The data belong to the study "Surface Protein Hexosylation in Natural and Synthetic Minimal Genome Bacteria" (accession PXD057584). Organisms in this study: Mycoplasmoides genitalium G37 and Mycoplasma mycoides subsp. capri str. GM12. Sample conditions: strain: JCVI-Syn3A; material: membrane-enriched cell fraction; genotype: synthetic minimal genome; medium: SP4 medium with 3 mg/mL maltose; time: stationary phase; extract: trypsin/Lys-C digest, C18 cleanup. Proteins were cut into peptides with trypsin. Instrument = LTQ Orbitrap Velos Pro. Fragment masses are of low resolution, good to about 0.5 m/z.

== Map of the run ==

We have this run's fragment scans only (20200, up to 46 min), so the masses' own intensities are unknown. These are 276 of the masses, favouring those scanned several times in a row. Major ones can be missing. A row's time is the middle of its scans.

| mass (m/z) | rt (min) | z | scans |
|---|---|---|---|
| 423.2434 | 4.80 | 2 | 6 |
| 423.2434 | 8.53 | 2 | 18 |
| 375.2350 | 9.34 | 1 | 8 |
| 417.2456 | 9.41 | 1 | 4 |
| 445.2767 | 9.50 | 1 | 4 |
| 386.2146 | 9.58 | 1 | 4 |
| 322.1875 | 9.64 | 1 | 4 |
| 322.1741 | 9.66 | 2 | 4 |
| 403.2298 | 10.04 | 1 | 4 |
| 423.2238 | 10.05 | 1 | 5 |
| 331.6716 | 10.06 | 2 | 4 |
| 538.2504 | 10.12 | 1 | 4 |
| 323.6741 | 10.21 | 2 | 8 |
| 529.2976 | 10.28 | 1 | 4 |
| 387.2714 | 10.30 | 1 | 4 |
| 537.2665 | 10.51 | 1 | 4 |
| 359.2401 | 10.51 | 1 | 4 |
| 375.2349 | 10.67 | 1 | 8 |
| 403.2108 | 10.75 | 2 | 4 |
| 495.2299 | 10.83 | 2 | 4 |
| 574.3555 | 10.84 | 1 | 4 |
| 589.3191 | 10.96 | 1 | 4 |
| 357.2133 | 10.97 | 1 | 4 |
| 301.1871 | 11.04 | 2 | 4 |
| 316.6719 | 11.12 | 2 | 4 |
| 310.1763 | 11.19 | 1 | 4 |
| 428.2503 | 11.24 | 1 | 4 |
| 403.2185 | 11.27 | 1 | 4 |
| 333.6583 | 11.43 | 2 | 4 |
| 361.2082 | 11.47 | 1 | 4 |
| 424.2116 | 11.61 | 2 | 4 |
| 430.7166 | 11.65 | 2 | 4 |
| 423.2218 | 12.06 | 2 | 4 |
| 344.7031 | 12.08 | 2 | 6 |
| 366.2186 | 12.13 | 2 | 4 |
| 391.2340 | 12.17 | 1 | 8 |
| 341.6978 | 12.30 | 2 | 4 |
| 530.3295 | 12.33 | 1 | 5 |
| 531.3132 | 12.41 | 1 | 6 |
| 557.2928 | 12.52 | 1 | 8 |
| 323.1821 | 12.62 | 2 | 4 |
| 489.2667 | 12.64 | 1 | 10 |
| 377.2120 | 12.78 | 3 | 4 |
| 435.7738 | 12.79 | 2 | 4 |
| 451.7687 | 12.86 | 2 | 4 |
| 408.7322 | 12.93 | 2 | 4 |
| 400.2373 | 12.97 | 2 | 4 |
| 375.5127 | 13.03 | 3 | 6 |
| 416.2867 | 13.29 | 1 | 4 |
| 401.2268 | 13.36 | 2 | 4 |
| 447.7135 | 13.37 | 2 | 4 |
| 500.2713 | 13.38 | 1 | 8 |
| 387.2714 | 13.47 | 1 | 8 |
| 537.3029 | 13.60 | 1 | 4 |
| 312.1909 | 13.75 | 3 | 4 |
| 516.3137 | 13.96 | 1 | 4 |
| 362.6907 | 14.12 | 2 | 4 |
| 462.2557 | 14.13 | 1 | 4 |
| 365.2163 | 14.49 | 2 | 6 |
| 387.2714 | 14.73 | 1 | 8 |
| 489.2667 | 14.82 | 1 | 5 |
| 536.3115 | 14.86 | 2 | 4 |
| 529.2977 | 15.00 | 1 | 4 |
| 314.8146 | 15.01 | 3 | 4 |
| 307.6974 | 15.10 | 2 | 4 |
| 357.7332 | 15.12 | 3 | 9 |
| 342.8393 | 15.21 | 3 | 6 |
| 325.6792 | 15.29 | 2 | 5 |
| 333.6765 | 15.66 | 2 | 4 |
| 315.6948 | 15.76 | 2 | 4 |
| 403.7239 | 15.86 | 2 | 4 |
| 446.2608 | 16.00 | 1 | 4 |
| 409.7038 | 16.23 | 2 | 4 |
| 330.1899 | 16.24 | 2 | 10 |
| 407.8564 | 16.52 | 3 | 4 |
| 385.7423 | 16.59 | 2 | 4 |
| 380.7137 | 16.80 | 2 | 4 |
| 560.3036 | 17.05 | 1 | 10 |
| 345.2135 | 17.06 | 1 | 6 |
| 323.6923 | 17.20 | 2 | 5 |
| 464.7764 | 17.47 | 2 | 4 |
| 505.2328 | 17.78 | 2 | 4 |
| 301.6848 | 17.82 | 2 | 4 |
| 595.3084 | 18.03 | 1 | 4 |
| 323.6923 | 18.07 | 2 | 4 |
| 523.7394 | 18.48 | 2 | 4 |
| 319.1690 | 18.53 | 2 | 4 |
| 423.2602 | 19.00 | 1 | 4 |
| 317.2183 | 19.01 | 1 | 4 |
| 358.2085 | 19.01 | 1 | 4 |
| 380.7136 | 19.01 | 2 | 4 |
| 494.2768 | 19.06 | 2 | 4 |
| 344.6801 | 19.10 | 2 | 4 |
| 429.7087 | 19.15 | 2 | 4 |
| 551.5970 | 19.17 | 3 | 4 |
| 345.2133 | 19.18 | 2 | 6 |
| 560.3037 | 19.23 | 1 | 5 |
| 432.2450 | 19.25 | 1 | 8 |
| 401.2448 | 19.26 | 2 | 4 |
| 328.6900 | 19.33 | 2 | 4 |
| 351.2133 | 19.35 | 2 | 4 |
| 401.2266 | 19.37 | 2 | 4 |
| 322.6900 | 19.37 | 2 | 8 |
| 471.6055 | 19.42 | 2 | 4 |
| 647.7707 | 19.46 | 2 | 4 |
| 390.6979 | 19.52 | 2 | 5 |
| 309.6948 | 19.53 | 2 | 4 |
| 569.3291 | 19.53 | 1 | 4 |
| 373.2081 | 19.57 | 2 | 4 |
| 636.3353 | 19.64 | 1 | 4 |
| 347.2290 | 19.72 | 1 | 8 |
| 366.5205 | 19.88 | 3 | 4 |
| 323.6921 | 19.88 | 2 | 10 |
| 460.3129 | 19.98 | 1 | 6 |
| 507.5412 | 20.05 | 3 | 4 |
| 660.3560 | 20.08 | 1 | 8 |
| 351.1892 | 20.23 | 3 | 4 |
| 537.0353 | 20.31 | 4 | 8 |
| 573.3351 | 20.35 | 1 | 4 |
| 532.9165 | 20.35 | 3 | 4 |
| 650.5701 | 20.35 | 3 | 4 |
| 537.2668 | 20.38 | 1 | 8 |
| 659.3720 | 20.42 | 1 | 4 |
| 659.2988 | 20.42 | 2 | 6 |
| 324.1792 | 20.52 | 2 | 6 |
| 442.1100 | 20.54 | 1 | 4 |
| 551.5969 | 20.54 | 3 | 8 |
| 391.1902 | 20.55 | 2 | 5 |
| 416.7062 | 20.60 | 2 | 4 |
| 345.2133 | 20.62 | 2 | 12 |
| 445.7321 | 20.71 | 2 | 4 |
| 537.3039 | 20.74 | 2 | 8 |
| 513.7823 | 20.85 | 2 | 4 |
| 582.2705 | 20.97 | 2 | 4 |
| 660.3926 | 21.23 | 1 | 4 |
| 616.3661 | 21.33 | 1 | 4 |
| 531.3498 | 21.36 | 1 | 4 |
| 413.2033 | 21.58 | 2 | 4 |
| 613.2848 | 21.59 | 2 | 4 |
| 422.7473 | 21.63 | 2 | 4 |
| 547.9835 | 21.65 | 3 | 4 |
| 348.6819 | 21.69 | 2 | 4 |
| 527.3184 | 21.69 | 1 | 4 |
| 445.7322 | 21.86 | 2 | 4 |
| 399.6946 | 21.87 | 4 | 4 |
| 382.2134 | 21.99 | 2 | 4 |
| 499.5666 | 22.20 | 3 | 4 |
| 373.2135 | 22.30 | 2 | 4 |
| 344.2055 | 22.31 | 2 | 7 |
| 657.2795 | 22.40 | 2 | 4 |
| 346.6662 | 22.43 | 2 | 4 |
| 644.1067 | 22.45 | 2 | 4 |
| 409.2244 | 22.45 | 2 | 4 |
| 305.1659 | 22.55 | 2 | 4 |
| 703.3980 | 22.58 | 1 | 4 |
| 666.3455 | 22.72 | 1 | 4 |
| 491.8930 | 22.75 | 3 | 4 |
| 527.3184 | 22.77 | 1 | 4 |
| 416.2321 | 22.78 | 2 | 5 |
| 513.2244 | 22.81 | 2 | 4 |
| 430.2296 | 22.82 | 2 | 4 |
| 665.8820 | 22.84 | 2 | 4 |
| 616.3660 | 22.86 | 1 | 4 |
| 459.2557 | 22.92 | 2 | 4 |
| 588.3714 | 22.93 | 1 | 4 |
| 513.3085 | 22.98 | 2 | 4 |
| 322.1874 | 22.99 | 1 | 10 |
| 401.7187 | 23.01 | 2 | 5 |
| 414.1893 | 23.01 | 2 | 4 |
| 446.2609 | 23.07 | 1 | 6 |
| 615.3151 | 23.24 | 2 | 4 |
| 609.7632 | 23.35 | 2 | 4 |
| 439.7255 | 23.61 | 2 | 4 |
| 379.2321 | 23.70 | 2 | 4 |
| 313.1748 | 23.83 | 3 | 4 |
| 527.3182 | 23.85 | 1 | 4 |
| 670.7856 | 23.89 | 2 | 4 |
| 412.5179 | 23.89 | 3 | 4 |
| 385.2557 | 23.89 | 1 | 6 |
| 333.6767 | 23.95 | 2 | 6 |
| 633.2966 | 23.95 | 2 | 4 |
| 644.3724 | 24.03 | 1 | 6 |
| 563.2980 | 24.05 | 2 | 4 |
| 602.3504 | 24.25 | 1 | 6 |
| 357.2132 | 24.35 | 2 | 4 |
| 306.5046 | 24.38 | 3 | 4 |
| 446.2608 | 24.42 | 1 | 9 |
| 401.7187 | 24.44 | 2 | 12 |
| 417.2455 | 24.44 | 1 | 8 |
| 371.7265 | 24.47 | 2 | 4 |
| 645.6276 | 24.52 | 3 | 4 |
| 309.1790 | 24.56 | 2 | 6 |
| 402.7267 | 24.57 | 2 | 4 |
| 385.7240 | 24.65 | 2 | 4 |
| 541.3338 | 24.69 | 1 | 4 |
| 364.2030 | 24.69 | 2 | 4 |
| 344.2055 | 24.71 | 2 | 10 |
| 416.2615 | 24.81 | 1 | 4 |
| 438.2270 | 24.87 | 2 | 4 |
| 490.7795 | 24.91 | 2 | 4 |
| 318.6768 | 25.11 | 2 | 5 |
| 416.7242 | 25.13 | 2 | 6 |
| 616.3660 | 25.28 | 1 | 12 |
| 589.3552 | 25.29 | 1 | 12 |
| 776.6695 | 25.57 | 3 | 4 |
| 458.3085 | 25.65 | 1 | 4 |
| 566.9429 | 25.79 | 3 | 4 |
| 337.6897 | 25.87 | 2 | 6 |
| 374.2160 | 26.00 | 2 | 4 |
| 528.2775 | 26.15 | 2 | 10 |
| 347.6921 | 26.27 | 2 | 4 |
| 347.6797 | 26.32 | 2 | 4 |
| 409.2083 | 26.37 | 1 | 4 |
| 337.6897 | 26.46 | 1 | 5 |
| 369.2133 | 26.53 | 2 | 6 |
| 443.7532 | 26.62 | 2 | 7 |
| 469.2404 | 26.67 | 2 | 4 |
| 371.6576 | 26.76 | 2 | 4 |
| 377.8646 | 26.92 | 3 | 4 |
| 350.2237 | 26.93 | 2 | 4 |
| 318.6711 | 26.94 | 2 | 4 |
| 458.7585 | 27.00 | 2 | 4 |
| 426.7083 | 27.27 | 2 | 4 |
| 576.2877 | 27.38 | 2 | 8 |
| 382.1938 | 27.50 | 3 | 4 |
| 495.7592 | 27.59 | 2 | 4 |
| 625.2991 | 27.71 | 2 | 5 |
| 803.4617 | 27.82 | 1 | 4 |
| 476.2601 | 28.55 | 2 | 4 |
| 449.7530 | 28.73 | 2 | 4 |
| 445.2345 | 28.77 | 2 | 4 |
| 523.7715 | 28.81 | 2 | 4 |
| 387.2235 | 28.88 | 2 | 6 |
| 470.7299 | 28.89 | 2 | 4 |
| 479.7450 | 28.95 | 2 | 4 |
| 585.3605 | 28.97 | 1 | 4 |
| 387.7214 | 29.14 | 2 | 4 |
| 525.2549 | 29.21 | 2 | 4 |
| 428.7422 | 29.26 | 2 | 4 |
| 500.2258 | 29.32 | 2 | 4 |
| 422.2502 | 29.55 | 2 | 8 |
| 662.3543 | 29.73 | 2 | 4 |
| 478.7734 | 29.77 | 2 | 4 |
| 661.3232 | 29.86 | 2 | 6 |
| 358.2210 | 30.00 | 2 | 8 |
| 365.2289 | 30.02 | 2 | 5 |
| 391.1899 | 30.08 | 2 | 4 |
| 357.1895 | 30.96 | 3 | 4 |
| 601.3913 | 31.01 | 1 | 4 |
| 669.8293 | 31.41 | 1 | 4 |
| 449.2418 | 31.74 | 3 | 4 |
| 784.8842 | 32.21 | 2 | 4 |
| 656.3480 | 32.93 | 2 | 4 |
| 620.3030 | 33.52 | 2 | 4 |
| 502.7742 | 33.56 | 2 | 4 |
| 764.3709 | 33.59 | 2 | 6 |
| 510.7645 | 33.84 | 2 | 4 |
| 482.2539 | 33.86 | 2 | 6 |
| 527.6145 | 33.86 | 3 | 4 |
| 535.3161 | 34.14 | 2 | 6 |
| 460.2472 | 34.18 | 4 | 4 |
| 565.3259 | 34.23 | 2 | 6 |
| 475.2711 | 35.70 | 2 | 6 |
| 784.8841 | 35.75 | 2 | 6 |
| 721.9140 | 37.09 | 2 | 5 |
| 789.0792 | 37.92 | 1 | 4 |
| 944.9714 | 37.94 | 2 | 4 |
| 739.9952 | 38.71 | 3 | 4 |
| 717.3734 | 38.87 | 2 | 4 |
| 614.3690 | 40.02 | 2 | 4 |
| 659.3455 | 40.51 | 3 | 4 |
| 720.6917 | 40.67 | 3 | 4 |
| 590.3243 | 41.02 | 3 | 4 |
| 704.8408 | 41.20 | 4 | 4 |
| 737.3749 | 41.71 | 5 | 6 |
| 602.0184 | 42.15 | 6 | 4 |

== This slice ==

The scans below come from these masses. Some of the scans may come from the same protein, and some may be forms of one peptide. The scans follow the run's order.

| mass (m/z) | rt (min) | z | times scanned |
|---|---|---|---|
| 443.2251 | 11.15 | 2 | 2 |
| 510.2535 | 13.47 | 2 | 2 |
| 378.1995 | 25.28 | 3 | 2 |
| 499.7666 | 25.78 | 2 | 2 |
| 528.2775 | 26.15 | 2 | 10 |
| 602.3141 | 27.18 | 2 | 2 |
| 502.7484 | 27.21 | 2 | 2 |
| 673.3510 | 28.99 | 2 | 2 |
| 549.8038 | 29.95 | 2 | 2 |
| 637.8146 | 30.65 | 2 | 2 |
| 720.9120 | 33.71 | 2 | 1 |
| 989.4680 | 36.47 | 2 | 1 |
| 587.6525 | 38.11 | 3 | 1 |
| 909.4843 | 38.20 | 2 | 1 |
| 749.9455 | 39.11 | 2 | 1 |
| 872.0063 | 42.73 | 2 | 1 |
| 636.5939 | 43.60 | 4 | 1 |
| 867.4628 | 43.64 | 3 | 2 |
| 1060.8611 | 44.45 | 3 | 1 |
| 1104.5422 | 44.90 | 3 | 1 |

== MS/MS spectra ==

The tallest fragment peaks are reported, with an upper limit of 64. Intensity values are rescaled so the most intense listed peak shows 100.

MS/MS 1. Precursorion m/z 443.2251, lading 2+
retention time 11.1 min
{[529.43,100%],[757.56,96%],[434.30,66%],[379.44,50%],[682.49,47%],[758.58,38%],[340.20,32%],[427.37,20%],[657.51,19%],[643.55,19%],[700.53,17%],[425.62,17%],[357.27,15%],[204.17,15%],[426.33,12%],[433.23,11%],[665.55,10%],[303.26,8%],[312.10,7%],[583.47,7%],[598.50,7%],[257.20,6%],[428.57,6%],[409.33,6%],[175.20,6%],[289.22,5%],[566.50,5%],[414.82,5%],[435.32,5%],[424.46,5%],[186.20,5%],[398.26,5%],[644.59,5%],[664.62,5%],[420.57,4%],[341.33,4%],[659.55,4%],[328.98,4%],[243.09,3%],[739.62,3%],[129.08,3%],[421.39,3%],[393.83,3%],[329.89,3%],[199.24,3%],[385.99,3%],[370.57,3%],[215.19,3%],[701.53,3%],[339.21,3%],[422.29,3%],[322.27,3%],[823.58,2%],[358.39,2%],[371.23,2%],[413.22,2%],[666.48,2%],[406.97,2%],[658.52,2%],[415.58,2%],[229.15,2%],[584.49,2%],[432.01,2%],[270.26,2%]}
Peptide candidates:
  GAGGNPEVGK - 0.99
Protein: Cell division protein FtsZ (ftsZ, A0AAE2EJT1, Mycoplasma mycoides)
Ion assignments:
* 204.17 = y2 +GK
* 303.26 = y3 +V
* 529.43 = y5 +PE
* 643.55 = y6 +N
* 700.53 = y7 +G
* 757.56 = y8 +G
* 379.44 = y8²⁺
* 186.20 = b3 +GAG
* 357.27 = b5 +GN
* 583.47 = b7 +PE
* 682.49 = b8 +V
* 339.21 = b5-H2O
* 665.55 = b8-NH3
* 215.19 = a4
* 426.33 = a6
* 434.30 = precursor-H2O²⁺
* 358.39 = b5 13C
* 584.49 = b7 13C
* 644.59 = y6 13C
* 666.48 = b8-NH3 13C
* 701.53 = y7 13C
* 758.58 = y8 13C

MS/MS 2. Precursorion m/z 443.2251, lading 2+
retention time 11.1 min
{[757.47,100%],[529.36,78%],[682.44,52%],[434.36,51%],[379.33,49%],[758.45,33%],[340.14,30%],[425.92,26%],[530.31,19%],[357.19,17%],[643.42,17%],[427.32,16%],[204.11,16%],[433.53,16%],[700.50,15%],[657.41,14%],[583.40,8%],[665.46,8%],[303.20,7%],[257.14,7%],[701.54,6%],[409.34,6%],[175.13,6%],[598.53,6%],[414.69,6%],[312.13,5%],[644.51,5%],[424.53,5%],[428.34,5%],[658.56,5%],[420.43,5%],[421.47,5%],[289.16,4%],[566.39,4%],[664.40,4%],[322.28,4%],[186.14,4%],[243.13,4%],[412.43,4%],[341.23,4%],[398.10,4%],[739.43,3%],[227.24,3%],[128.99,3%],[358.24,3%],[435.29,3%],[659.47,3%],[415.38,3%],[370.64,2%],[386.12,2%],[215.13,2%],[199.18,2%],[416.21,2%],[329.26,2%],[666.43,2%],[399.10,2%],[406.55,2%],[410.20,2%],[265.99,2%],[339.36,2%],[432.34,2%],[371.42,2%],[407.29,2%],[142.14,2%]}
Same precursor as scan 1 and at about the same time. Shared peaks include that scan's b8, y2, y3, y5, y6, y7, y8 and y8²⁺.
Peptide candidates:
  GAGGNPEVGK - 0.99
Protein: Cell division protein FtsZ (ftsZ, A0AAE2EJT1, Mycoplasma mycoides)
Ion assignments:
* 204.11 = y2 +GK
* 303.20 = y3 +V
* 432.34 = y4 +E
* 529.36 = y5 +P
* 643.42 = y6 +N
* 700.50 = y7 +G
* 757.47 = y8 +G
* 379.33 = y8²⁺
* 243.13 = b4
* 357.19 = b5 +N
* 583.40 = b7 +PE
* 682.44 = b8 +V
* 340.14 = b5-NH3
* 566.39 = b7-NH3
* 664.40 = b8-H2O
* 665.46 = b8-NH3
* 215.13 = a4
* 434.36 = precursor-H2O²⁺
* 358.24 = b5 13C
* 530.31 = y5 13C
* 644.51 = y6 13C
* 666.43 = b8-NH3 13C
* 701.54 = y7 13C
* 758.45 = y8 13C

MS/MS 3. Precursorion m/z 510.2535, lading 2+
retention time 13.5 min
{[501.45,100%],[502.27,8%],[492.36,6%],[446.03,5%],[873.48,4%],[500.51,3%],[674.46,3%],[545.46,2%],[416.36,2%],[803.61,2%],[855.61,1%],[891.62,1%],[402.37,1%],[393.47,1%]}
Peptide candidates:
  ESEEELRK - 0.99
Protein: Cell division protein FtsZ (ftsZ, A0AAE2EJT1, Mycoplasma mycoides)
Ion assignments:
* 416.36 = y3 +LRK
* 545.46 = y4 +E
* 674.46 = y5 +E
* 446.03 = y7²⁺ +SE
* 501.45 = precursor-H2O²⁺

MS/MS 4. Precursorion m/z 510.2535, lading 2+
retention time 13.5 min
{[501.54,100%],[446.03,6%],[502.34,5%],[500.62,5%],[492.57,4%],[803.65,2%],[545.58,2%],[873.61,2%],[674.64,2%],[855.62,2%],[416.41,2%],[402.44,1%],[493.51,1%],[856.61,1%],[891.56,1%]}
The same precursor as scan 3 and at about the same time. Shared peaks include that scan's y3, y4, y5 and y7²⁺.
Peptide candidates:
  ESEEELRK - 0.99
Protein: Cell division protein FtsZ (ftsZ, A0AAE2EJT1, Mycoplasma mycoides)
Ion assignments:
* 416.41 = y3 +LRK
* 545.58 = y4 +E
* 674.64 = y5 +E
* 803.65 = y6 +E
* 446.03 = y7²⁺ +S
* 855.62 = b7-H2O
* 501.54 = precursor-H2O²⁺

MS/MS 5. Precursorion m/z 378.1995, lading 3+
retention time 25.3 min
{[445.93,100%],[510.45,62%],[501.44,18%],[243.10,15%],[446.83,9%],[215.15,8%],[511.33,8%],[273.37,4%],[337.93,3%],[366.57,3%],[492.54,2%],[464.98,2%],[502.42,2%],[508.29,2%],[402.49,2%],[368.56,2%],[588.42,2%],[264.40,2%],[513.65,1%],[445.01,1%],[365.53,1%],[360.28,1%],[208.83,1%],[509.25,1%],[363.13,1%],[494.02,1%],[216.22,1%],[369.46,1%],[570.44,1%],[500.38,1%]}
Peptide candidates:
  IESEEELRK - 0.99
Protein: Cell division protein FtsZ (ftsZ, A0AAE2EJT1, Mycoplasma mycoides)
Ion assignments:
* 273.37 = y4²⁺
* 337.93 = y5²⁺ +E
* 445.93 = y7²⁺ +SE
* 510.45 = y8²⁺ +E
* 243.10 = b2 +IE
* 501.44 = y8-H2O²⁺
* 215.15 = a2

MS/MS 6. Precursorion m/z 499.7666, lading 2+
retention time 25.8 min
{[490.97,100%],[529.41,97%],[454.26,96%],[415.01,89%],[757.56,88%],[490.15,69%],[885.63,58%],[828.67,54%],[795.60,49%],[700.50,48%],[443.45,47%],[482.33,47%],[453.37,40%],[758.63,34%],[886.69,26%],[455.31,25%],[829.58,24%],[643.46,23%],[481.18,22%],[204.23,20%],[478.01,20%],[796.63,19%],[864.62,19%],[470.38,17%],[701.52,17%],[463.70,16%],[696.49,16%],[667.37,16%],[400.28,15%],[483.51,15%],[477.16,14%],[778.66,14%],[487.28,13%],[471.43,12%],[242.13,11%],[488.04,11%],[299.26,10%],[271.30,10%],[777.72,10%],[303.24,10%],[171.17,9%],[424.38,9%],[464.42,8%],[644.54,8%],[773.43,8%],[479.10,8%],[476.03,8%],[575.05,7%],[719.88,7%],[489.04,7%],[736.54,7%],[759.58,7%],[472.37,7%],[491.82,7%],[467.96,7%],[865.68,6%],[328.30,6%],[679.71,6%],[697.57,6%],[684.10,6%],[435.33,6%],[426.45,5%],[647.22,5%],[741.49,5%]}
Compared with scan 1, the neutral mass is about 113.08 Da heavier. Shared peaks include that scan's y2, y3, y5, y6, y7 and y8. Moved by the same mass: scan 1's b3 to 299.26 (b4 here), b5 to 470.38 (b6 here), b7 to 696.49 (b8 here), b8 to 795.60 (b9 here).
Peptide candidates:
  LGAGGNPEVGK - 0.99
Protein: Cell division protein FtsZ (ftsZ, A0AAE2EJT1, Mycoplasma mycoides)
Ion assignments:
* 204.23 = y2 +GK
* 303.24 = y3 +V
* 529.41 = y5 +PE
* 643.46 = y6 +N
* 700.50 = y7 +G
* 757.56 = y8 +G
* 828.67 = y9 +A
* 415.01 = y9²⁺
* 885.63 = y10 +G
* 443.45 = y10²⁺
* 171.17 = b2 +LG
* 299.26 = b4 +AG
* 470.38 = b6 +GN
* 696.49 = b8 +PE
* 795.60 = b9 +V
* 453.37 = b6-NH3
* 271.30 = a4
* 328.30 = a5
* 490.97 = precursor-H2O²⁺
* 644.54 = y6 13C
* 697.57 = b8 13C
* 701.52 = y7 13C
* 758.63 = y8 13C
* 796.63 = b9 13C
* 829.58 = y9 13C
* 886.69 = y10 13C

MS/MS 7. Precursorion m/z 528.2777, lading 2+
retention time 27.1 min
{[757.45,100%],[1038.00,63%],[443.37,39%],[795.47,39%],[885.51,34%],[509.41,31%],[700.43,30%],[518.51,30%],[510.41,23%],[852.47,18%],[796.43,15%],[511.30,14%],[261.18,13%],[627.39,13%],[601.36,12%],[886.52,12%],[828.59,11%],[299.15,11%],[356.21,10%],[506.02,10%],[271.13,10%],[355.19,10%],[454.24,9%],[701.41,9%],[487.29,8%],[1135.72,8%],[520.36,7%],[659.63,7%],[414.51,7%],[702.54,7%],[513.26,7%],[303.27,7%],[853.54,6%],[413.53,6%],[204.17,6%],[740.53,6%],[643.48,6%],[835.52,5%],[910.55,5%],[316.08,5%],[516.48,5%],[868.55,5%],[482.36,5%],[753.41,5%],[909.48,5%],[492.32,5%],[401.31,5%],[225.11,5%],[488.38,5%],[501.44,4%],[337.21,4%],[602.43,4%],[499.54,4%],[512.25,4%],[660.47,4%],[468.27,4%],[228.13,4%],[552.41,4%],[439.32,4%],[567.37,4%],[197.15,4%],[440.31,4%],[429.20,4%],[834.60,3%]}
Compared with scan 6, this peptide measures about 57.02 Da heavier. Recurring here: scan 6's y2, y3, y6, y7, y8, y9, y10 and y10²⁺. Shifted by that mass: scan 6's b2 to 228.13 (b3 here), b4 to 356.21 (b5 here), b8 to 753.41 (b9 here), b9 to 852.47 (b10 here).
Peptide candidates:
  GLGAGGNPEVGK - 0.99
Protein: Cell division protein FtsZ (ftsZ, A0AAE2EJT1, Mycoplasma mycoides)
Ion assignments:
* 204.17 = y2 +GK
* 303.27 = y3 +V
* 643.48 = y6 +NPE
* 700.43 = y7 +G
* 757.45 = y8 +G
* 828.59 = y9 +A
* 885.51 = y10 +G
* 443.37 = y10²⁺
* 228.13 = b3 +GLG
* 299.15 = b4 +A
* 356.21 = b5 +G
* 753.41 = b9
* 852.47 = b10 +V
* 909.48 = b11 +G
* 868.55 = y10-NH3
* 834.60 = b10-H2O
* 835.52 = b10-NH3
* 271.13 = a4
* 701.41 = y7 13C
* 853.54 = b10 13C
* 886.52 = y10 13C

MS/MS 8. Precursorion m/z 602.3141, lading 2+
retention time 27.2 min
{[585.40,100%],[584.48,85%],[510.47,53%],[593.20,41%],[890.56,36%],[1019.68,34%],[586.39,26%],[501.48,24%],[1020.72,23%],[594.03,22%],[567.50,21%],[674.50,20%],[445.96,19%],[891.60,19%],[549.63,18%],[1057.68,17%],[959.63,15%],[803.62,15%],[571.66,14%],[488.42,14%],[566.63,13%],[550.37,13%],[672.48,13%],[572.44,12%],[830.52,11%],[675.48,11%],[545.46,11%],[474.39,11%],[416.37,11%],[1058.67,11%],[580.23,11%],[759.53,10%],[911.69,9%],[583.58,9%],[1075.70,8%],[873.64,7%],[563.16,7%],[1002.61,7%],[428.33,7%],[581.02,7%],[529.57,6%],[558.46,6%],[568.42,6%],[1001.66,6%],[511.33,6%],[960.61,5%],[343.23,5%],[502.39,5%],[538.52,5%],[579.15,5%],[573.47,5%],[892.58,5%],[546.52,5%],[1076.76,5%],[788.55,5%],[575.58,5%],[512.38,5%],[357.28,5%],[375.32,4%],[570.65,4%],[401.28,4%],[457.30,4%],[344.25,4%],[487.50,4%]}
Against scan 3, this peptide measures about 184.12 Da heavier. Shared peaks include that scan's y3, y4, y5 and y7²⁺.
Peptide candidates:
  AIESEEELRK - 0.99
Protein: Cell division protein FtsZ (ftsZ, A0AAE2EJT1, Mycoplasma mycoides)
Ion assignments:
* 416.37 = y3 +LRK
* 545.46 = y4 +E
* 674.50 = y5 +E
* 803.62 = y6 +E
* 890.56 = y7 +S
* 445.96 = y7²⁺
* 1019.68 = y8 +E
* 510.47 = y8²⁺
* 401.28 = b4
* 788.55 = b7 +EEE
* 1057.68 = b9 +LR
* 1001.66 = y8-H2O
* 1002.61 = y8-NH3
* 593.20 = precursor-H2O²⁺
* 546.52 = y4 13C
* 675.48 = y5 13C
* 891.60 = y7 13C
* 1020.72 = y8 13C
* 1058.67 = b9 13C

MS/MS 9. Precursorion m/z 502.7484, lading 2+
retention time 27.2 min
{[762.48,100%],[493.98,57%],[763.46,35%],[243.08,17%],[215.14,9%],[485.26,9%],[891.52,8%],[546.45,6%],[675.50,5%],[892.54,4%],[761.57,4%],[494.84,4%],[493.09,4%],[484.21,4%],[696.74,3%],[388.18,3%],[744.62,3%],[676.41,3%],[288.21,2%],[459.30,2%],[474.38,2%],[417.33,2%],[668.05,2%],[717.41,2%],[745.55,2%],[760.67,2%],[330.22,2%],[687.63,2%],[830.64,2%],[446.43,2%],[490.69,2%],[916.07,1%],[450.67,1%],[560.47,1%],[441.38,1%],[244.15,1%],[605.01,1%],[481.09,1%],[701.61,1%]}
Peptide candidates:
  IESEEELR - 0.99
Protein: Cell division protein FtsZ (ftsZ, A0AAE2EJT1, Mycoplasma mycoides)
Ion assignments:
* 288.21 = y2 +LR
* 417.33 = y3 +E
* 546.45 = y4 +E
* 675.50 = y5 +E
* 762.48 = y6 +S
* 891.52 = y7 +E
* 243.08 = b2 +IE
* 459.30 = b4 +SE
* 717.41 = b6 +EE
* 215.14 = a2
* 493.98 = precursor-H2O²⁺
* 676.41 = y5 13C
* 763.46 = y6 13C
* 892.54 = y7 13C

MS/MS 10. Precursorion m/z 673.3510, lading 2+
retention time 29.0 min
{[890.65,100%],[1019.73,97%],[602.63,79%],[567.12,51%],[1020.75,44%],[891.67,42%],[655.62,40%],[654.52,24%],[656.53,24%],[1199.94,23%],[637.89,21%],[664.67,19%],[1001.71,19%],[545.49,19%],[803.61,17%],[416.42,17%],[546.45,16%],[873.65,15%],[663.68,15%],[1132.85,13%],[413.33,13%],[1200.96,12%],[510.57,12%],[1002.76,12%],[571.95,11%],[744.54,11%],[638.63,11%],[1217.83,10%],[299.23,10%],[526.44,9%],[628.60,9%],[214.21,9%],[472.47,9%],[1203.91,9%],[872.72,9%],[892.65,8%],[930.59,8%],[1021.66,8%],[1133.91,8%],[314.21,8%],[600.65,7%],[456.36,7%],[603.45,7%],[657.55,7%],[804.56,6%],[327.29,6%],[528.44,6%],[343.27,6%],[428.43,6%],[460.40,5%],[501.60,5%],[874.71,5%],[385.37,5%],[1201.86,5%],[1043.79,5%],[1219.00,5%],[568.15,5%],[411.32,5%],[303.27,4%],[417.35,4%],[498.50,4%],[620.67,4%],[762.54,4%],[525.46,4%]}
Relative to scan 8, the neutral mass is about 142.07 Da heavier. Recurring here: scan 8's y3, y4, y6, y7, y8 and y8²⁺. Moved by the same mass: scan 8's b7 to 930.59 (b9 here).
Peptide candidates:
  AAAIESEEELRK - 0.99
Protein: Cell division protein FtsZ (ftsZ, A0AAE2EJT1, Mycoplasma mycoides)
Ion assignments:
* 303.27 = y2 +RK
* 416.42 = y3 +L
* 545.49 = y4 +E
* 803.61 = y6 +EE
* 890.65 = y7 +S
* 1019.73 = y8 +E
* 510.57 = y8²⁺
* 1132.85 = y9 +I
* 567.12 = y9²⁺
* 1203.91 = y10 +A
* 602.63 = y10²⁺
* 214.21 = b3 +AAA
* 327.29 = b4 +I
* 456.36 = b5 +E
* 930.59 = b9
* 1043.79 = b10 +L
* 528.44 = y4-NH3
* 873.65 = y7-NH3
* 1001.71 = y8-H2O
* 525.46 = b6-H2O
* 654.52 = b7-H2O
* 428.43 = a5
* 664.67 = precursor-H2O²⁺
* 417.35 = y3 13C
* 804.56 = y6 13C
* 874.71 = y7-NH3 13C
* 891.67 = y7 13C
* 1002.76 = y8-H2O 13C
* 1020.75 = y8 13C
* 1133.91 = y9 13C

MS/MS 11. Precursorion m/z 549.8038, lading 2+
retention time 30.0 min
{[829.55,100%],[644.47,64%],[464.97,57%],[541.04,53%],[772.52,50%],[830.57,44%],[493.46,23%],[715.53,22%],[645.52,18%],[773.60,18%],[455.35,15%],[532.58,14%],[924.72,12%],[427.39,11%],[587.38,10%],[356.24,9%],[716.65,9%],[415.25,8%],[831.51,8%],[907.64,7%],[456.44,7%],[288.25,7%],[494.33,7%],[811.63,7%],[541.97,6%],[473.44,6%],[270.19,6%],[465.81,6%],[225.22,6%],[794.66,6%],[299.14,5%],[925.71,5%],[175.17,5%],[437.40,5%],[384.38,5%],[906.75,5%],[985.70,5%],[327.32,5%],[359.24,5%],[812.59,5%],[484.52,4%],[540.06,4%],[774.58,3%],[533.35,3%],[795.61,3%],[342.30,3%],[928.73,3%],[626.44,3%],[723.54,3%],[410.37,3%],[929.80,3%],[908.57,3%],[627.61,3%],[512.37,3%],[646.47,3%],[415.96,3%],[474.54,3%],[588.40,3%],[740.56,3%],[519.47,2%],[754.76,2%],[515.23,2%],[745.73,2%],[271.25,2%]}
Peptide candidates:
  LGVGGAGNNAIR - 0.99
Protein: Cell division protein FtsZ (ftsZ, A0AAE2EJT1, Mycoplasma mycoides)
Ion assignments:
* 175.17 = y1 +R
* 288.25 = y2 +I
* 473.44 = y4 +NA
* 587.38 = y5 +N
* 644.47 = y6 +G
* 715.53 = y7 +A
* 772.52 = y8 +G
* 829.55 = y9 +G
* 415.25 = y9²⁺
* 464.97 = y10²⁺ +V
* 985.70 = y11 +G
* 493.46 = y11²⁺
* 270.19 = b3 +LGV
* 327.32 = b4 +G
* 384.38 = b5 +G
* 512.37 = b7 +AG
* 626.44 = b8 +N
* 740.56 = b9 +N
* 924.72 = b11 +AI
* 342.30 = y3-NH3
* 437.40 = b6-H2O
* 723.54 = b9-NH3
* 907.64 = b11-NH3
* 356.24 = a5
* 427.39 = a6
* 455.35 = b6 or y4-H2O
* 541.04 = precursor-H2O²⁺
* 474.54 = y4 13C
* 588.40 = y5 13C
* 645.52 = y6 13C
* 716.65 = y7 13C
* 773.60 = y8 13C
* 830.57 = y9 13C
* 908.57 = b11-NH3 13C
* 925.71 = b11 13C

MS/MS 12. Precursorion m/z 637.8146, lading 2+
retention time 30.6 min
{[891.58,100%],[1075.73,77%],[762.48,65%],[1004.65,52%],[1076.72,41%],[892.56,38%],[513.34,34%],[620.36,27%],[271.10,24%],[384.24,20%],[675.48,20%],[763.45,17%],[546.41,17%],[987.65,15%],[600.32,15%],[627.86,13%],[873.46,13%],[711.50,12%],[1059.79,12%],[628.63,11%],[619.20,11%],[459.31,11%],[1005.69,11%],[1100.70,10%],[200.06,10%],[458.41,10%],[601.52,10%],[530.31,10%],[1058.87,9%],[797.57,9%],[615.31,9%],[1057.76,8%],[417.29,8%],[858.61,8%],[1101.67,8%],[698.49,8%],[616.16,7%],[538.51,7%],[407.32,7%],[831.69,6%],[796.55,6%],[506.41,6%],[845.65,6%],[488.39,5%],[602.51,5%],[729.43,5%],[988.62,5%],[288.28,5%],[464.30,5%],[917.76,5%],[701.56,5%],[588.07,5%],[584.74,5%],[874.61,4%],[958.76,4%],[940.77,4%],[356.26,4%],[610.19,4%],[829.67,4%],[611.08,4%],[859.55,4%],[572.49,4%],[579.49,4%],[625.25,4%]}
Compared with scan 9, this peptide measures about 270.13 Da heavier. Shared peaks include scan 9's y2, y3, y4, y5, y6 and y7. Moved by the same mass: scan 9's b2 to 513.34 (b5 here), b4 to 729.43 (b7 here).
Peptide candidates:
  (cam)-AAAIESEEELR - 0.70
  something unlisted - 0.30
Protein: Cell division protein FtsZ (ftsZ, A0AAE2EJT1, Mycoplasma mycoides), if the peptide is right
Ion assignments:
* 288.28 = y2 +LR
* 417.29 = y3 +E
* 546.41 = y4 +E
* 675.48 = y5 +E
* 762.48 = y6 +S
* 891.58 = y7 +E
* 1004.65 = y8 +I
* 1075.73 = y9 +A
* 538.51 = y9²⁺
* 200.06 = b2 +(cam)-AA
* 271.10 = b3 +A
* 384.24 = b4 +I
* 513.34 = b5 +E
* 600.32 = b6 +S
* 729.43 = b7 +E
* 858.61 = b8 +E
* 1100.70 = b10 +EL
* 873.46 = y7-H2O
* 711.50 = b7-H2O
* 356.26 = a4
* 572.49 = a6
* 701.56 = a7
* 987.65 = b9 or y8-NH3
* 763.45 = y6 13C
* 859.55 = b8 13C
* 892.56 = y7 13C
* 1005.69 = y8 13C
* 1076.72 = y9 13C
* 1101.67 = b10 13C

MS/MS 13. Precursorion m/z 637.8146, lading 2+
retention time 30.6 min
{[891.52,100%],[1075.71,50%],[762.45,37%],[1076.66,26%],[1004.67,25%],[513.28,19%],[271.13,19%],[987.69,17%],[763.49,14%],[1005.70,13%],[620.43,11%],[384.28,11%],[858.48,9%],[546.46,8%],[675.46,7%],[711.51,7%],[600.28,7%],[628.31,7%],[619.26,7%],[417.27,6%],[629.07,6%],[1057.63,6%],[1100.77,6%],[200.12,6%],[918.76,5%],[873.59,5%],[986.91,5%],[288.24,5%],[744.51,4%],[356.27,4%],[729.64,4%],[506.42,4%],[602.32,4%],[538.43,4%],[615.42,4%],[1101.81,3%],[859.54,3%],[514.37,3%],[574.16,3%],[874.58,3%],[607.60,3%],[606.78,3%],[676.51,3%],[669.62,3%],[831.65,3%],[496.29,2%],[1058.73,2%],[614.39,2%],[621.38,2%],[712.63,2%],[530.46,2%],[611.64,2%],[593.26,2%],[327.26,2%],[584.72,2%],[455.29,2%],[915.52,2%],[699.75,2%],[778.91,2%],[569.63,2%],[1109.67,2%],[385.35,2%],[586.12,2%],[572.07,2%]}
Compared with scan 9, the neutral mass is about 270.13 Da heavier. Shared peaks include scan 9's y2, y3, y4, y5, y6 and y7. Moved by the same mass: scan 9's b2 to 513.28 (b5 here).
Peptide candidates:
  (cam)-AAAIESEEELR - 0.70
  something unlisted - 0.30
Protein: Cell division protein FtsZ (ftsZ, A0AAE2EJT1, Mycoplasma mycoides), if the peptide is right
Ion assignments:
* 288.24 = y2 +LR
* 417.27 = y3 +E
* 546.46 = y4 +E
* 675.46 = y5 +E
* 762.45 = y6 +S
* 891.52 = y7 +E
* 1004.67 = y8 +I
* 1075.71 = y9 +A
* 538.43 = y9²⁺
* 200.12 = b2 +(cam)-AA
* 271.13 = b3 +A
* 384.28 = b4 +I
* 513.28 = b5 +E
* 600.28 = b6 +S
* 858.48 = b8 +EE
* 1100.77 = b10 +EL
* 744.51 = y6-H2O
* 873.59 = y7-H2O
* 1057.63 = y9-H2O
* 711.51 = b7-H2O
* 356.27 = a4
* 987.69 = b9 or y8-NH3
* 385.35 = b4 13C
* 514.37 = b5 13C
* 676.51 = y5 13C
* 712.63 = b7-H2O 13C
* 763.49 = y6 13C
* 859.54 = b8 13C
* 1005.70 = y8 13C
* 1076.66 = y9 13C
* 1101.81 = b10 13C

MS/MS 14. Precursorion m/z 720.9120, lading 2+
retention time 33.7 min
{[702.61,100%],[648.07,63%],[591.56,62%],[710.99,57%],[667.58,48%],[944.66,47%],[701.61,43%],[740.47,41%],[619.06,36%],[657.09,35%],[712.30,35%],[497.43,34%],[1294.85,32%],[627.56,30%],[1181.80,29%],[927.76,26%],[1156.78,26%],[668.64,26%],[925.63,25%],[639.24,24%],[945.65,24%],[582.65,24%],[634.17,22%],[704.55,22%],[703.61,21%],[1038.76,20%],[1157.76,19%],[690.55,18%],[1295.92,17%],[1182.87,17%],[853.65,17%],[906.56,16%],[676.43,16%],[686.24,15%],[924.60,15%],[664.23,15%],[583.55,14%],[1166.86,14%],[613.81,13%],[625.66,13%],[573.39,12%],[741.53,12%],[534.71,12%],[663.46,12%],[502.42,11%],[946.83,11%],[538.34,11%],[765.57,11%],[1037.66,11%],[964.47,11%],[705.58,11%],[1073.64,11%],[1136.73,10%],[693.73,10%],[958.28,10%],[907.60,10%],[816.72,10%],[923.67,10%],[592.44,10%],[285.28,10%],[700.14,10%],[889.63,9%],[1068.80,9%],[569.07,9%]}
Peptide candidates:
  KRPDQDLTNLIK - 0.99
Protein: Putative N-acetylmannosamine-6-phosphate 2-epimerase (nanE, Q6MT55, Mycoplasma mycoides)
Ion assignments:
* 701.61 = y6
* 816.72 = y7 +D
* 944.66 = y8 +Q
* 1156.78 = y10 +PD
* 657.09 = y11²⁺ +R
* 285.28 = b2 +KR
* 497.43 = b4 +PD
* 740.47 = b6 +QD
* 853.65 = b7 +L
* 1068.80 = b9 +TN
* 1181.80 = b10 +L
* 591.56 = b10²⁺
* 1294.85 = b11 +I
* 648.07 = b11²⁺ or y11-H2O²⁺
* 712.30 = precursor-H2O²⁺
* 741.53 = b6 13C
* 945.65 = y8 13C
* 1157.76 = y10 13C
* 1182.87 = b10 13C
* 1295.92 = b11 13C

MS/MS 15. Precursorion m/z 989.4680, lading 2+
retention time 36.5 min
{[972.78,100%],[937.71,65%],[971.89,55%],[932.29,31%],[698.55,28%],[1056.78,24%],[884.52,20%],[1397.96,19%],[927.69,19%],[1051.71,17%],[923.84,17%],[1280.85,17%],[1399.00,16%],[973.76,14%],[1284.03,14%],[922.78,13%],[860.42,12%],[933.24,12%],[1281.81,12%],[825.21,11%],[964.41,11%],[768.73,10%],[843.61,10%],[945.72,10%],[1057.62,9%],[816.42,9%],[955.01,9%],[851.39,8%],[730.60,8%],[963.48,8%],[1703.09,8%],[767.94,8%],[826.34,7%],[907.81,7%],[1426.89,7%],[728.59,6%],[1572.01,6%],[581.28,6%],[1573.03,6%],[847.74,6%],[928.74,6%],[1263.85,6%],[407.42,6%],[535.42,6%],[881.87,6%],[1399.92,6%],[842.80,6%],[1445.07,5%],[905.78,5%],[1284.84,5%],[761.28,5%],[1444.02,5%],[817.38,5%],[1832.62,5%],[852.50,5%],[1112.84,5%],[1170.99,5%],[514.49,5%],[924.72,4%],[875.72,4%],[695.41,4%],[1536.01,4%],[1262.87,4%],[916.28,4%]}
Peptide candidates:
  DTLNHNNIENDYQFLK - 0.99
Protein: Putative N-acetylmannosamine-6-phosphate 2-epimerase (nanE, Q6MT55, Mycoplasma mycoides)
Ion assignments:
* 407.42 = y3 +FLK
* 698.55 = y5 +YQ
* 927.69 = y7 +ND
* 1056.78 = y8 +E
* 1284.03 = y10 +NI
* 1397.96 = y11 +N
* 825.21 = y13²⁺ +NH
* 881.87 = y14²⁺ +L
* 932.29 = y15²⁺ +T
* 922.78 = b8
* 1051.71 = b9 +E
* 1280.85 = b11 +ND
* 1444.02 = b12 +Y
* 1572.01 = b13 +Q
* 905.78 = b8-NH3
* 1262.87 = b11-H2O
* 1263.85 = b11-NH3
* 1426.89 = b12-NH3
* 928.74 = y7 13C
* 1057.62 = y8 13C
* 1281.81 = b11 13C
* 1284.84 = y10 13C
* 1399.00 = y11 13C
* 1445.07 = b12 13C
* 1573.03 = b13 13C

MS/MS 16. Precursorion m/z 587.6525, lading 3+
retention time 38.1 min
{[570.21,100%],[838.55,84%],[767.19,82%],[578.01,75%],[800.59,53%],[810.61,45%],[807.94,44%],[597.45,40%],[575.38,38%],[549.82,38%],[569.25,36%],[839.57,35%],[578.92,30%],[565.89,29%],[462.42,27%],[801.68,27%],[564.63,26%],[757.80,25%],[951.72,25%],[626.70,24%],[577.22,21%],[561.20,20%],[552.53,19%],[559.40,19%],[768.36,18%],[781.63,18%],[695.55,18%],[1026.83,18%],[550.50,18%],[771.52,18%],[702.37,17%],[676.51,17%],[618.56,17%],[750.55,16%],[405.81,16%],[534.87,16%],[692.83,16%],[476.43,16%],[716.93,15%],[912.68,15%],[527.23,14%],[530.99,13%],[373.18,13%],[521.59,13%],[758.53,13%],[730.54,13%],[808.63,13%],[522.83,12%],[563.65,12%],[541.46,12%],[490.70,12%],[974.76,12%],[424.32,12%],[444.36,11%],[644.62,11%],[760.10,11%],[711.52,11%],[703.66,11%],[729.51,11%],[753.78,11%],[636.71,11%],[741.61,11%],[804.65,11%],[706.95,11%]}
Peptide candidates:
  VEPTAVNVLGYEQITK - 0.90
Protein: Lipoprotein (TS59_0109, A0AAE2JT54, Mycoplasma mycoides)
Ion assignments:
* 618.56 = y5
* 781.63 = y6 +Y
* 838.55 = y7 +G
* 951.72 = y8 +L
* 476.43 = y8²⁺
* 767.19 = y14²⁺
* 597.45 = b6
* 711.52 = b7 +N
* 810.61 = b8 +V
* 405.81 = b8²⁺
* 462.42 = b9²⁺ +L
* 757.80 = b14²⁺
* 807.94 = b15²⁺ +T
* 839.57 = y7 13C

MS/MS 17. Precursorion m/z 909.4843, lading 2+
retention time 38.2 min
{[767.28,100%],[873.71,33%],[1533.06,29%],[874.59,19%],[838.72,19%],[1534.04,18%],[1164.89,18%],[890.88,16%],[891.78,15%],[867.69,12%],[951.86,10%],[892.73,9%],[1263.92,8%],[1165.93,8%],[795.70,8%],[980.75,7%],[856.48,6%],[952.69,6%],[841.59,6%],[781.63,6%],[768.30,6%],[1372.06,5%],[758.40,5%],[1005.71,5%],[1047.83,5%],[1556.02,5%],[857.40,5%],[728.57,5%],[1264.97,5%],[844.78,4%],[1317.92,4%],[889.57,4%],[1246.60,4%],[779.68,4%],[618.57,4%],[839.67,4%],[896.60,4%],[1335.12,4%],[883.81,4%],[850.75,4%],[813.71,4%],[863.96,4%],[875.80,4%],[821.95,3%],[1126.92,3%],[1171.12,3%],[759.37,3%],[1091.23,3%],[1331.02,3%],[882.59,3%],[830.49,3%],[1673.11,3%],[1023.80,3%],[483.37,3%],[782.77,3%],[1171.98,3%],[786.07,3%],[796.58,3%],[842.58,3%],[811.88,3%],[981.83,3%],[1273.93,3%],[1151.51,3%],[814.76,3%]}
Compared with scan 16, the neutral mass is about 57.02 Da heavier. Recurring here: scan 16's y5, y6, y7, y8 and y14²⁺. Moved by the same mass: scan 16's b8 to 867.69.
Peptide candidates:
  (cam)-VEPTAVNVLGYEQITK - 0.70
  VE(cam)PTAVNVLGYEQITK - 0.05
  something unlisted - 0.25
Too few site-determining ions to place the modification firmly.
Protein: Lipoprotein (TS59_0109, A0AAE2JT54, Mycoplasma mycoides), if the peptide is right
Ion assignments for the leading candidate:
* 618.57 = y5
* 781.63 = y6 +Y
* 838.72 = y7 +G
* 951.86 = y8 +L
* 1164.89 = y10 +NV
* 1263.92 = y11 +V
* 1533.06 = y14 +PTA
* 767.28 = y14²⁺
* 867.69 = b8
* 980.75 = b9 +L
* 1317.92 = y12-NH3
* 782.77 = y6 13C
* 952.69 = y8 13C
* 981.83 = b9 13C
* 1165.93 = y10 13C
* 1264.97 = y11 13C
* 1534.04 = y14 13C

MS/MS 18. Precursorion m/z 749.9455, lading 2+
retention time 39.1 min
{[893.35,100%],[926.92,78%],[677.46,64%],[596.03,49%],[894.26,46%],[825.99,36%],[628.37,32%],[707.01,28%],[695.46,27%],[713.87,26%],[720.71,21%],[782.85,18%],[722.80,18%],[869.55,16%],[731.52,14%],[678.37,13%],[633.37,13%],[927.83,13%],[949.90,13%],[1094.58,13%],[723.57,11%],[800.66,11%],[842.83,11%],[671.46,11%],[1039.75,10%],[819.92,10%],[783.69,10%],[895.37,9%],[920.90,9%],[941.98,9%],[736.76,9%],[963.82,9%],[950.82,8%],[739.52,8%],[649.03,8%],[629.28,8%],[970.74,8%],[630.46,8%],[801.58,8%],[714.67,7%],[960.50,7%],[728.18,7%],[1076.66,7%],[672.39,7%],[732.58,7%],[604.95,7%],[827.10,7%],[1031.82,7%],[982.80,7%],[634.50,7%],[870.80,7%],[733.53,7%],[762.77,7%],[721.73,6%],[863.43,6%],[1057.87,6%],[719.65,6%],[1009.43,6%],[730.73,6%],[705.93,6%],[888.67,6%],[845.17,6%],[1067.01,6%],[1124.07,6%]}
Peptide candidates:
  IAQESGALVIGIVTK - 0.30
  something unlisted - 0.70
Protein: Cell division protein FtsZ (ftsZ, A0AAE2EJT1, Mycoplasma mycoides), if the peptide is right
Ion assignments:
* 842.83 = y8
* 970.74 = y10 +GA
* 1057.87 = y11 +S
* 869.55 = b9
* 982.80 = b10 +I
* 1039.75 = b11 +G

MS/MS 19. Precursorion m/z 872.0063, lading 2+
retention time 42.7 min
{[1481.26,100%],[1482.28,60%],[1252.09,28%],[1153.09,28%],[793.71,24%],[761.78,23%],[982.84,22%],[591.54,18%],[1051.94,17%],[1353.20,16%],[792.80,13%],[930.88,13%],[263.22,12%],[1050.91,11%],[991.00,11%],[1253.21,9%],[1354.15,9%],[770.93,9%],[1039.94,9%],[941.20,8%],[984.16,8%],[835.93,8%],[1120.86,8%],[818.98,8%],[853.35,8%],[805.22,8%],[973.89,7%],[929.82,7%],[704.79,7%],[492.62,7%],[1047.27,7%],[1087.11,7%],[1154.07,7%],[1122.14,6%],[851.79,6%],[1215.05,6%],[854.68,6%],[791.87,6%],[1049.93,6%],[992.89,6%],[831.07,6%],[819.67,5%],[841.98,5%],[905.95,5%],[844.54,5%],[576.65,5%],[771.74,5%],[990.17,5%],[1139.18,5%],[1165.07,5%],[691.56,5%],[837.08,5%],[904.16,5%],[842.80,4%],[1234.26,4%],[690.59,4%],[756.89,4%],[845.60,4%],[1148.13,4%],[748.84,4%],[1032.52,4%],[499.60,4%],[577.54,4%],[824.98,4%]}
Peptide candidates:
  IAQESGALVIGIVTKPF - 0.99
Protein: Cell division protein FtsZ (ftsZ, A0AAE2EJT1, Mycoplasma mycoides)
Ion assignments:
* 263.22 = y2 +PF
* 492.62 = y4 +TK
* 591.54 = y5 +V
* 704.79 = y6 +I
* 761.78 = y7 +G
* 973.89 = y9 +VI
* 1087.11 = y10 +L
* 1215.05 = y12 +GA
* 982.84 = b10
* 1039.94 = b11 +G
* 1153.09 = b12 +I
* 1252.09 = b13 +V
* 1353.20 = b14 +T
* 1481.26 = b15 +K
* 851.79 = b9-H2O
* 1154.07 = b12 13C
* 1253.21 = b13 13C
* 1354.15 = b14 13C
* 1482.28 = b15 13C

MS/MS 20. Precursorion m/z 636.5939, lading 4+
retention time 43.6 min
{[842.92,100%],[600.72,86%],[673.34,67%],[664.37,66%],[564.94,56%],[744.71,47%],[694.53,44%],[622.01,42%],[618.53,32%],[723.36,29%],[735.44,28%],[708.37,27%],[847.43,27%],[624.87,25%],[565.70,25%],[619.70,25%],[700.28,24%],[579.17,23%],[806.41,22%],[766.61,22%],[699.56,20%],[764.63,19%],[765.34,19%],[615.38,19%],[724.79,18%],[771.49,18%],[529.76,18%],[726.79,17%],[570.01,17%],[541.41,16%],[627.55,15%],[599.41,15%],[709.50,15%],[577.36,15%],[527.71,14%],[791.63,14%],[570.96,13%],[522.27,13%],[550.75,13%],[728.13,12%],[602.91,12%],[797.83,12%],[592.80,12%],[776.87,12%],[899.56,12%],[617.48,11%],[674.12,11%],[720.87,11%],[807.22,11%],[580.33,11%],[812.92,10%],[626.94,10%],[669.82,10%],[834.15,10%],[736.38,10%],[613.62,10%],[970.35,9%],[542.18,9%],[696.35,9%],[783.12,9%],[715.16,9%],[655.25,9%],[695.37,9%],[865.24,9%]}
Peptide candidates:
  VVEGADLIFIAAGMGGGTGTGAAPVIAK - 0.60
  something unlisted - 0.40
Protein: Cell division protein FtsZ (ftsZ, A0AAE2EJT1, Mycoplasma mycoides), if the peptide is right
Ion assignments:
* 673.34 = y16²⁺
* 694.53 = b14²⁺
* 708.37 = y17²⁺ or y8-H2O

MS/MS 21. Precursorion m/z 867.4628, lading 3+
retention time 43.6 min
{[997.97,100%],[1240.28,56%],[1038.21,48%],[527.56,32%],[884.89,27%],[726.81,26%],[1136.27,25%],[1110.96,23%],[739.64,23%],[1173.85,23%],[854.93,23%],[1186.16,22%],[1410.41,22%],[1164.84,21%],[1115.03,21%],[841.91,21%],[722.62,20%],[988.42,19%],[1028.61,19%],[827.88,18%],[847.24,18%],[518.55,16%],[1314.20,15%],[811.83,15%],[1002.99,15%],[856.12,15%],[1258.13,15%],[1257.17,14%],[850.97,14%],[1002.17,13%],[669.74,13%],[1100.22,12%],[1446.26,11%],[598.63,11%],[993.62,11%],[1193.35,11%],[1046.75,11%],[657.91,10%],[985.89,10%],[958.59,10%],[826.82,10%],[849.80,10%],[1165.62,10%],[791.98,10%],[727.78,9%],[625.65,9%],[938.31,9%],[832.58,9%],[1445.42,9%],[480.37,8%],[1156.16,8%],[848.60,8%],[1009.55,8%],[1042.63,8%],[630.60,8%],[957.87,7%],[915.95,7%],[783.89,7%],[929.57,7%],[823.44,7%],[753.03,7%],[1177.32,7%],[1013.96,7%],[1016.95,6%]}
Peptide candidates:
  (cam)-VVEGADLIFIAAGMGGGTGTGAAPVIAK - 0.35
  something unlisted - 0.65
Protein: Cell division protein FtsZ (ftsZ, A0AAE2EJT1, Mycoplasma mycoides), if the peptide is right
Ion assignments:
* 527.56 = y5
* 598.63 = y6 +A
* 669.74 = y7 +A
* 726.81 = y8 +G
* 827.88 = y9 +T
* 884.89 = y10 +G
* 985.89 = y11 +T
* 854.93 = b8
* 1115.03 = b10 +FI
* 1257.17 = b12 +AA
* 1314.20 = b13 +G
* 938.31 = b20²⁺
* 957.87 = b21-H2O²⁺
* 826.82 = a8
* 727.78 = y8 13C
* 856.12 = b8 13C

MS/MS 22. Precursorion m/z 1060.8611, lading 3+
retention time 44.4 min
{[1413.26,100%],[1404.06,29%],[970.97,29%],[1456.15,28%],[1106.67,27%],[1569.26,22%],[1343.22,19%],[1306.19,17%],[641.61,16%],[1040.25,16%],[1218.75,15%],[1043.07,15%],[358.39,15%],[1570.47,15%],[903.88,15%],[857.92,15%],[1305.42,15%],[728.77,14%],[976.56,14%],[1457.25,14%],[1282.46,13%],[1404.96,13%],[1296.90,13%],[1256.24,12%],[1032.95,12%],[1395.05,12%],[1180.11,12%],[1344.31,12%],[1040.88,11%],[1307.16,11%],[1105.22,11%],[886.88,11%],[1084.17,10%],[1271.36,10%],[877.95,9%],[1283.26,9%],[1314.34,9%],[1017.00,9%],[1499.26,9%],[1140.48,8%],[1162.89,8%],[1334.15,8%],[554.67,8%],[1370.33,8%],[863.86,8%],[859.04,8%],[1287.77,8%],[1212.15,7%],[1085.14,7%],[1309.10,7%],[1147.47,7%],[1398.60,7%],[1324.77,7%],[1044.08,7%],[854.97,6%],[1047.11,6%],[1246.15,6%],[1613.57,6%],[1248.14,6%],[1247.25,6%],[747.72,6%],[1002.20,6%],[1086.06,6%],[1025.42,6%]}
Peptide candidates:
  FEENVQGVEFYIINTDAQILESSPVPNK - 0.99
Protein: Cell division protein FtsZ (ftsZ, A0AAE2EJT1, Mycoplasma mycoides)
Ion assignments:
* 358.39 = y3 +PNK
* 554.67 = y5 +PV
* 641.61 = y6 +S
* 728.77 = y7 +S
* 857.92 = y8 +E
* 970.97 = y9 +L
* 1212.15 = y11 +QI
* 1499.26 = y14 +TDA
* 863.86 = y16²⁺ +IN
* 747.72 = b6
* 903.88 = b8 +GV
* 1032.95 = b9 +E
* 1456.15 = b12 +FYI
* 1569.26 = b13 +I
* 886.88 = b8-NH3
* 1040.88 = b18-H2O²⁺
* 1162.89 = b20²⁺ or b10-NH3
* 859.04 = y8 13C
* 1457.25 = b12 13C

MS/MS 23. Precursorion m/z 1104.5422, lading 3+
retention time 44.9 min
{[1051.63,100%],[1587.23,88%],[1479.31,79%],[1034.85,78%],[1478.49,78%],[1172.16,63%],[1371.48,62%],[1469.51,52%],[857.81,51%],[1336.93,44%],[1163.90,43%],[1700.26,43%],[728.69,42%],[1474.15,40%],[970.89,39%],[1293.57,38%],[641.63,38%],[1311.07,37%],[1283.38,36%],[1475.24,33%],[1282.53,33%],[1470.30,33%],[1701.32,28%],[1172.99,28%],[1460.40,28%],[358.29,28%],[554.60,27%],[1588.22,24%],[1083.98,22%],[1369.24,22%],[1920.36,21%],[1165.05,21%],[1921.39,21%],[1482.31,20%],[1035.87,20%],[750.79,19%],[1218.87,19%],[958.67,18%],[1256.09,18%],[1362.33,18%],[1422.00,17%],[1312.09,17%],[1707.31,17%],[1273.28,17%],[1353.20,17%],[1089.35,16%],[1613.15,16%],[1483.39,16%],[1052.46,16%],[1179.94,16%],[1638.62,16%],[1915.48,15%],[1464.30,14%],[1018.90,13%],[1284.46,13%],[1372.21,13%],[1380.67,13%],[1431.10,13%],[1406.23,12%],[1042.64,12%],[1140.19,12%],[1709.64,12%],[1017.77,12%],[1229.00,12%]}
Against scan 22, this peptide measures about 131.04 Da heavier. The peaks in common include scan 22's y5, y6, y7, y8 and y9. Shifted by that mass: scan 22's b8 to 1034.85 (b9 here), b9 to 1163.90 (b10 here), b13 to 1700.26 (b14 here).
Peptide candidates:
  MFEENVQGVEFYIINTDAQILESSPVPNK - 0.90
Protein: Cell division protein FtsZ (ftsZ, A0AAE2EJT1, Mycoplasma mycoides)
Ion assignments:
* 554.60 = y5
* 641.63 = y6 +S
* 728.69 = y7 +S
* 857.81 = y8 +E
* 970.89 = y9 +L
* 1083.98 = y10 +I
* 1613.15 = y15
* 1034.85 = b9
* 1163.90 = b10 +E
* 1311.07 = b11 +F
* 1700.26 = b14 +YII
* 1017.77 = b9-NH3
* 1035.87 = b9 13C
* 1165.05 = b10 13C
* 1312.09 = b11 13C
* 1701.32 = b14 13C

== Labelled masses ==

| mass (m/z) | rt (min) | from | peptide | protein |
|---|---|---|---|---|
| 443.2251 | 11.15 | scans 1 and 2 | GAGGNPEVGK | ftsZ |
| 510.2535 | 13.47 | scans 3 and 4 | ESEEELRK | ftsZ |
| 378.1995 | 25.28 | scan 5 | IESEEELRK | ftsZ |
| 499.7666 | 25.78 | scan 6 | LGAGGNPEVGK | ftsZ |
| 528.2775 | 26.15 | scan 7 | GLGAGGNPEVGK | ftsZ |
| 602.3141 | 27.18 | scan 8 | AIESEEELRK | ftsZ |
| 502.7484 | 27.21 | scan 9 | IESEEELR | ftsZ |
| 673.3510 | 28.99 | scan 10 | AAAIESEEELRK | ftsZ |
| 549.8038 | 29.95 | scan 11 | LGVGGAGNNAIR | ftsZ |
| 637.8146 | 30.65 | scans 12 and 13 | (cam)-AAAIESEEELR (uncertain) | ftsZ, if the peptide is right |
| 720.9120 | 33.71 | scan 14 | KRPDQDLTNLIK | nanE |
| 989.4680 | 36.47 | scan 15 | DTLNHNNIENDYQFLK | nanE |
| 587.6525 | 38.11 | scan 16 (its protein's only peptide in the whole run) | VEPTAVNVLGYEQITK | Lipoprotein (A0AAE2JT54) (rests on one peptide) |
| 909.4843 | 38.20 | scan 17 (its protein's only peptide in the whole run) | (cam)-VEPTAVNVLGYEQITK (uncertain) | Lipoprotein (A0AAE2JT54), if the peptide is right (rests on one peptide) |
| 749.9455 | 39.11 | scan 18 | IAQESGALVIGIVTK (only a guess) | ftsZ, if the peptide is right |
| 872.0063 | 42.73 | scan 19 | IAQESGALVIGIVTKPF | ftsZ |
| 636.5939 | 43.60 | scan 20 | VVEGADLIFIAAGMGGGTGTGAAPVIAK (uncertain) | ftsZ, if the peptide is right |
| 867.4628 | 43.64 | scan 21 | (cam)-VVEGADLIFIAAGMGGGTGTGAAPVIAK (only a guess) | ftsZ, if the peptide is right |
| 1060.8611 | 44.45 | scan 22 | FEENVQGVEFYIINTDAQILESSPVPNK | ftsZ |
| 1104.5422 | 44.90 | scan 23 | MFEENVQGVEFYIINTDAQILESSPVPNK | ftsZ |

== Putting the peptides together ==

- Scans 1, 2, 3, 4, 5, 6, 7, 8, 9, 10, 11, 19, 22 and 23: 12 peptides of Cell division protein FtsZ (ftsZ, A0AAE2EJT1, Mycoplasma mycoides). These scans cover residues 14-25, 27-55, 65-88 and 117-133 of its 386 residues. Scans 12, 13, 18, 20 and 21 may belong here too.
- Scans 14 and 15: 2 peptides of Putative N-acetylmannosamine-6-phosphate 2-epimerase (nanE, Q6MT55, Mycoplasma mycoides). These scans cover residues 104-115 and 157-172 of its 226 residues.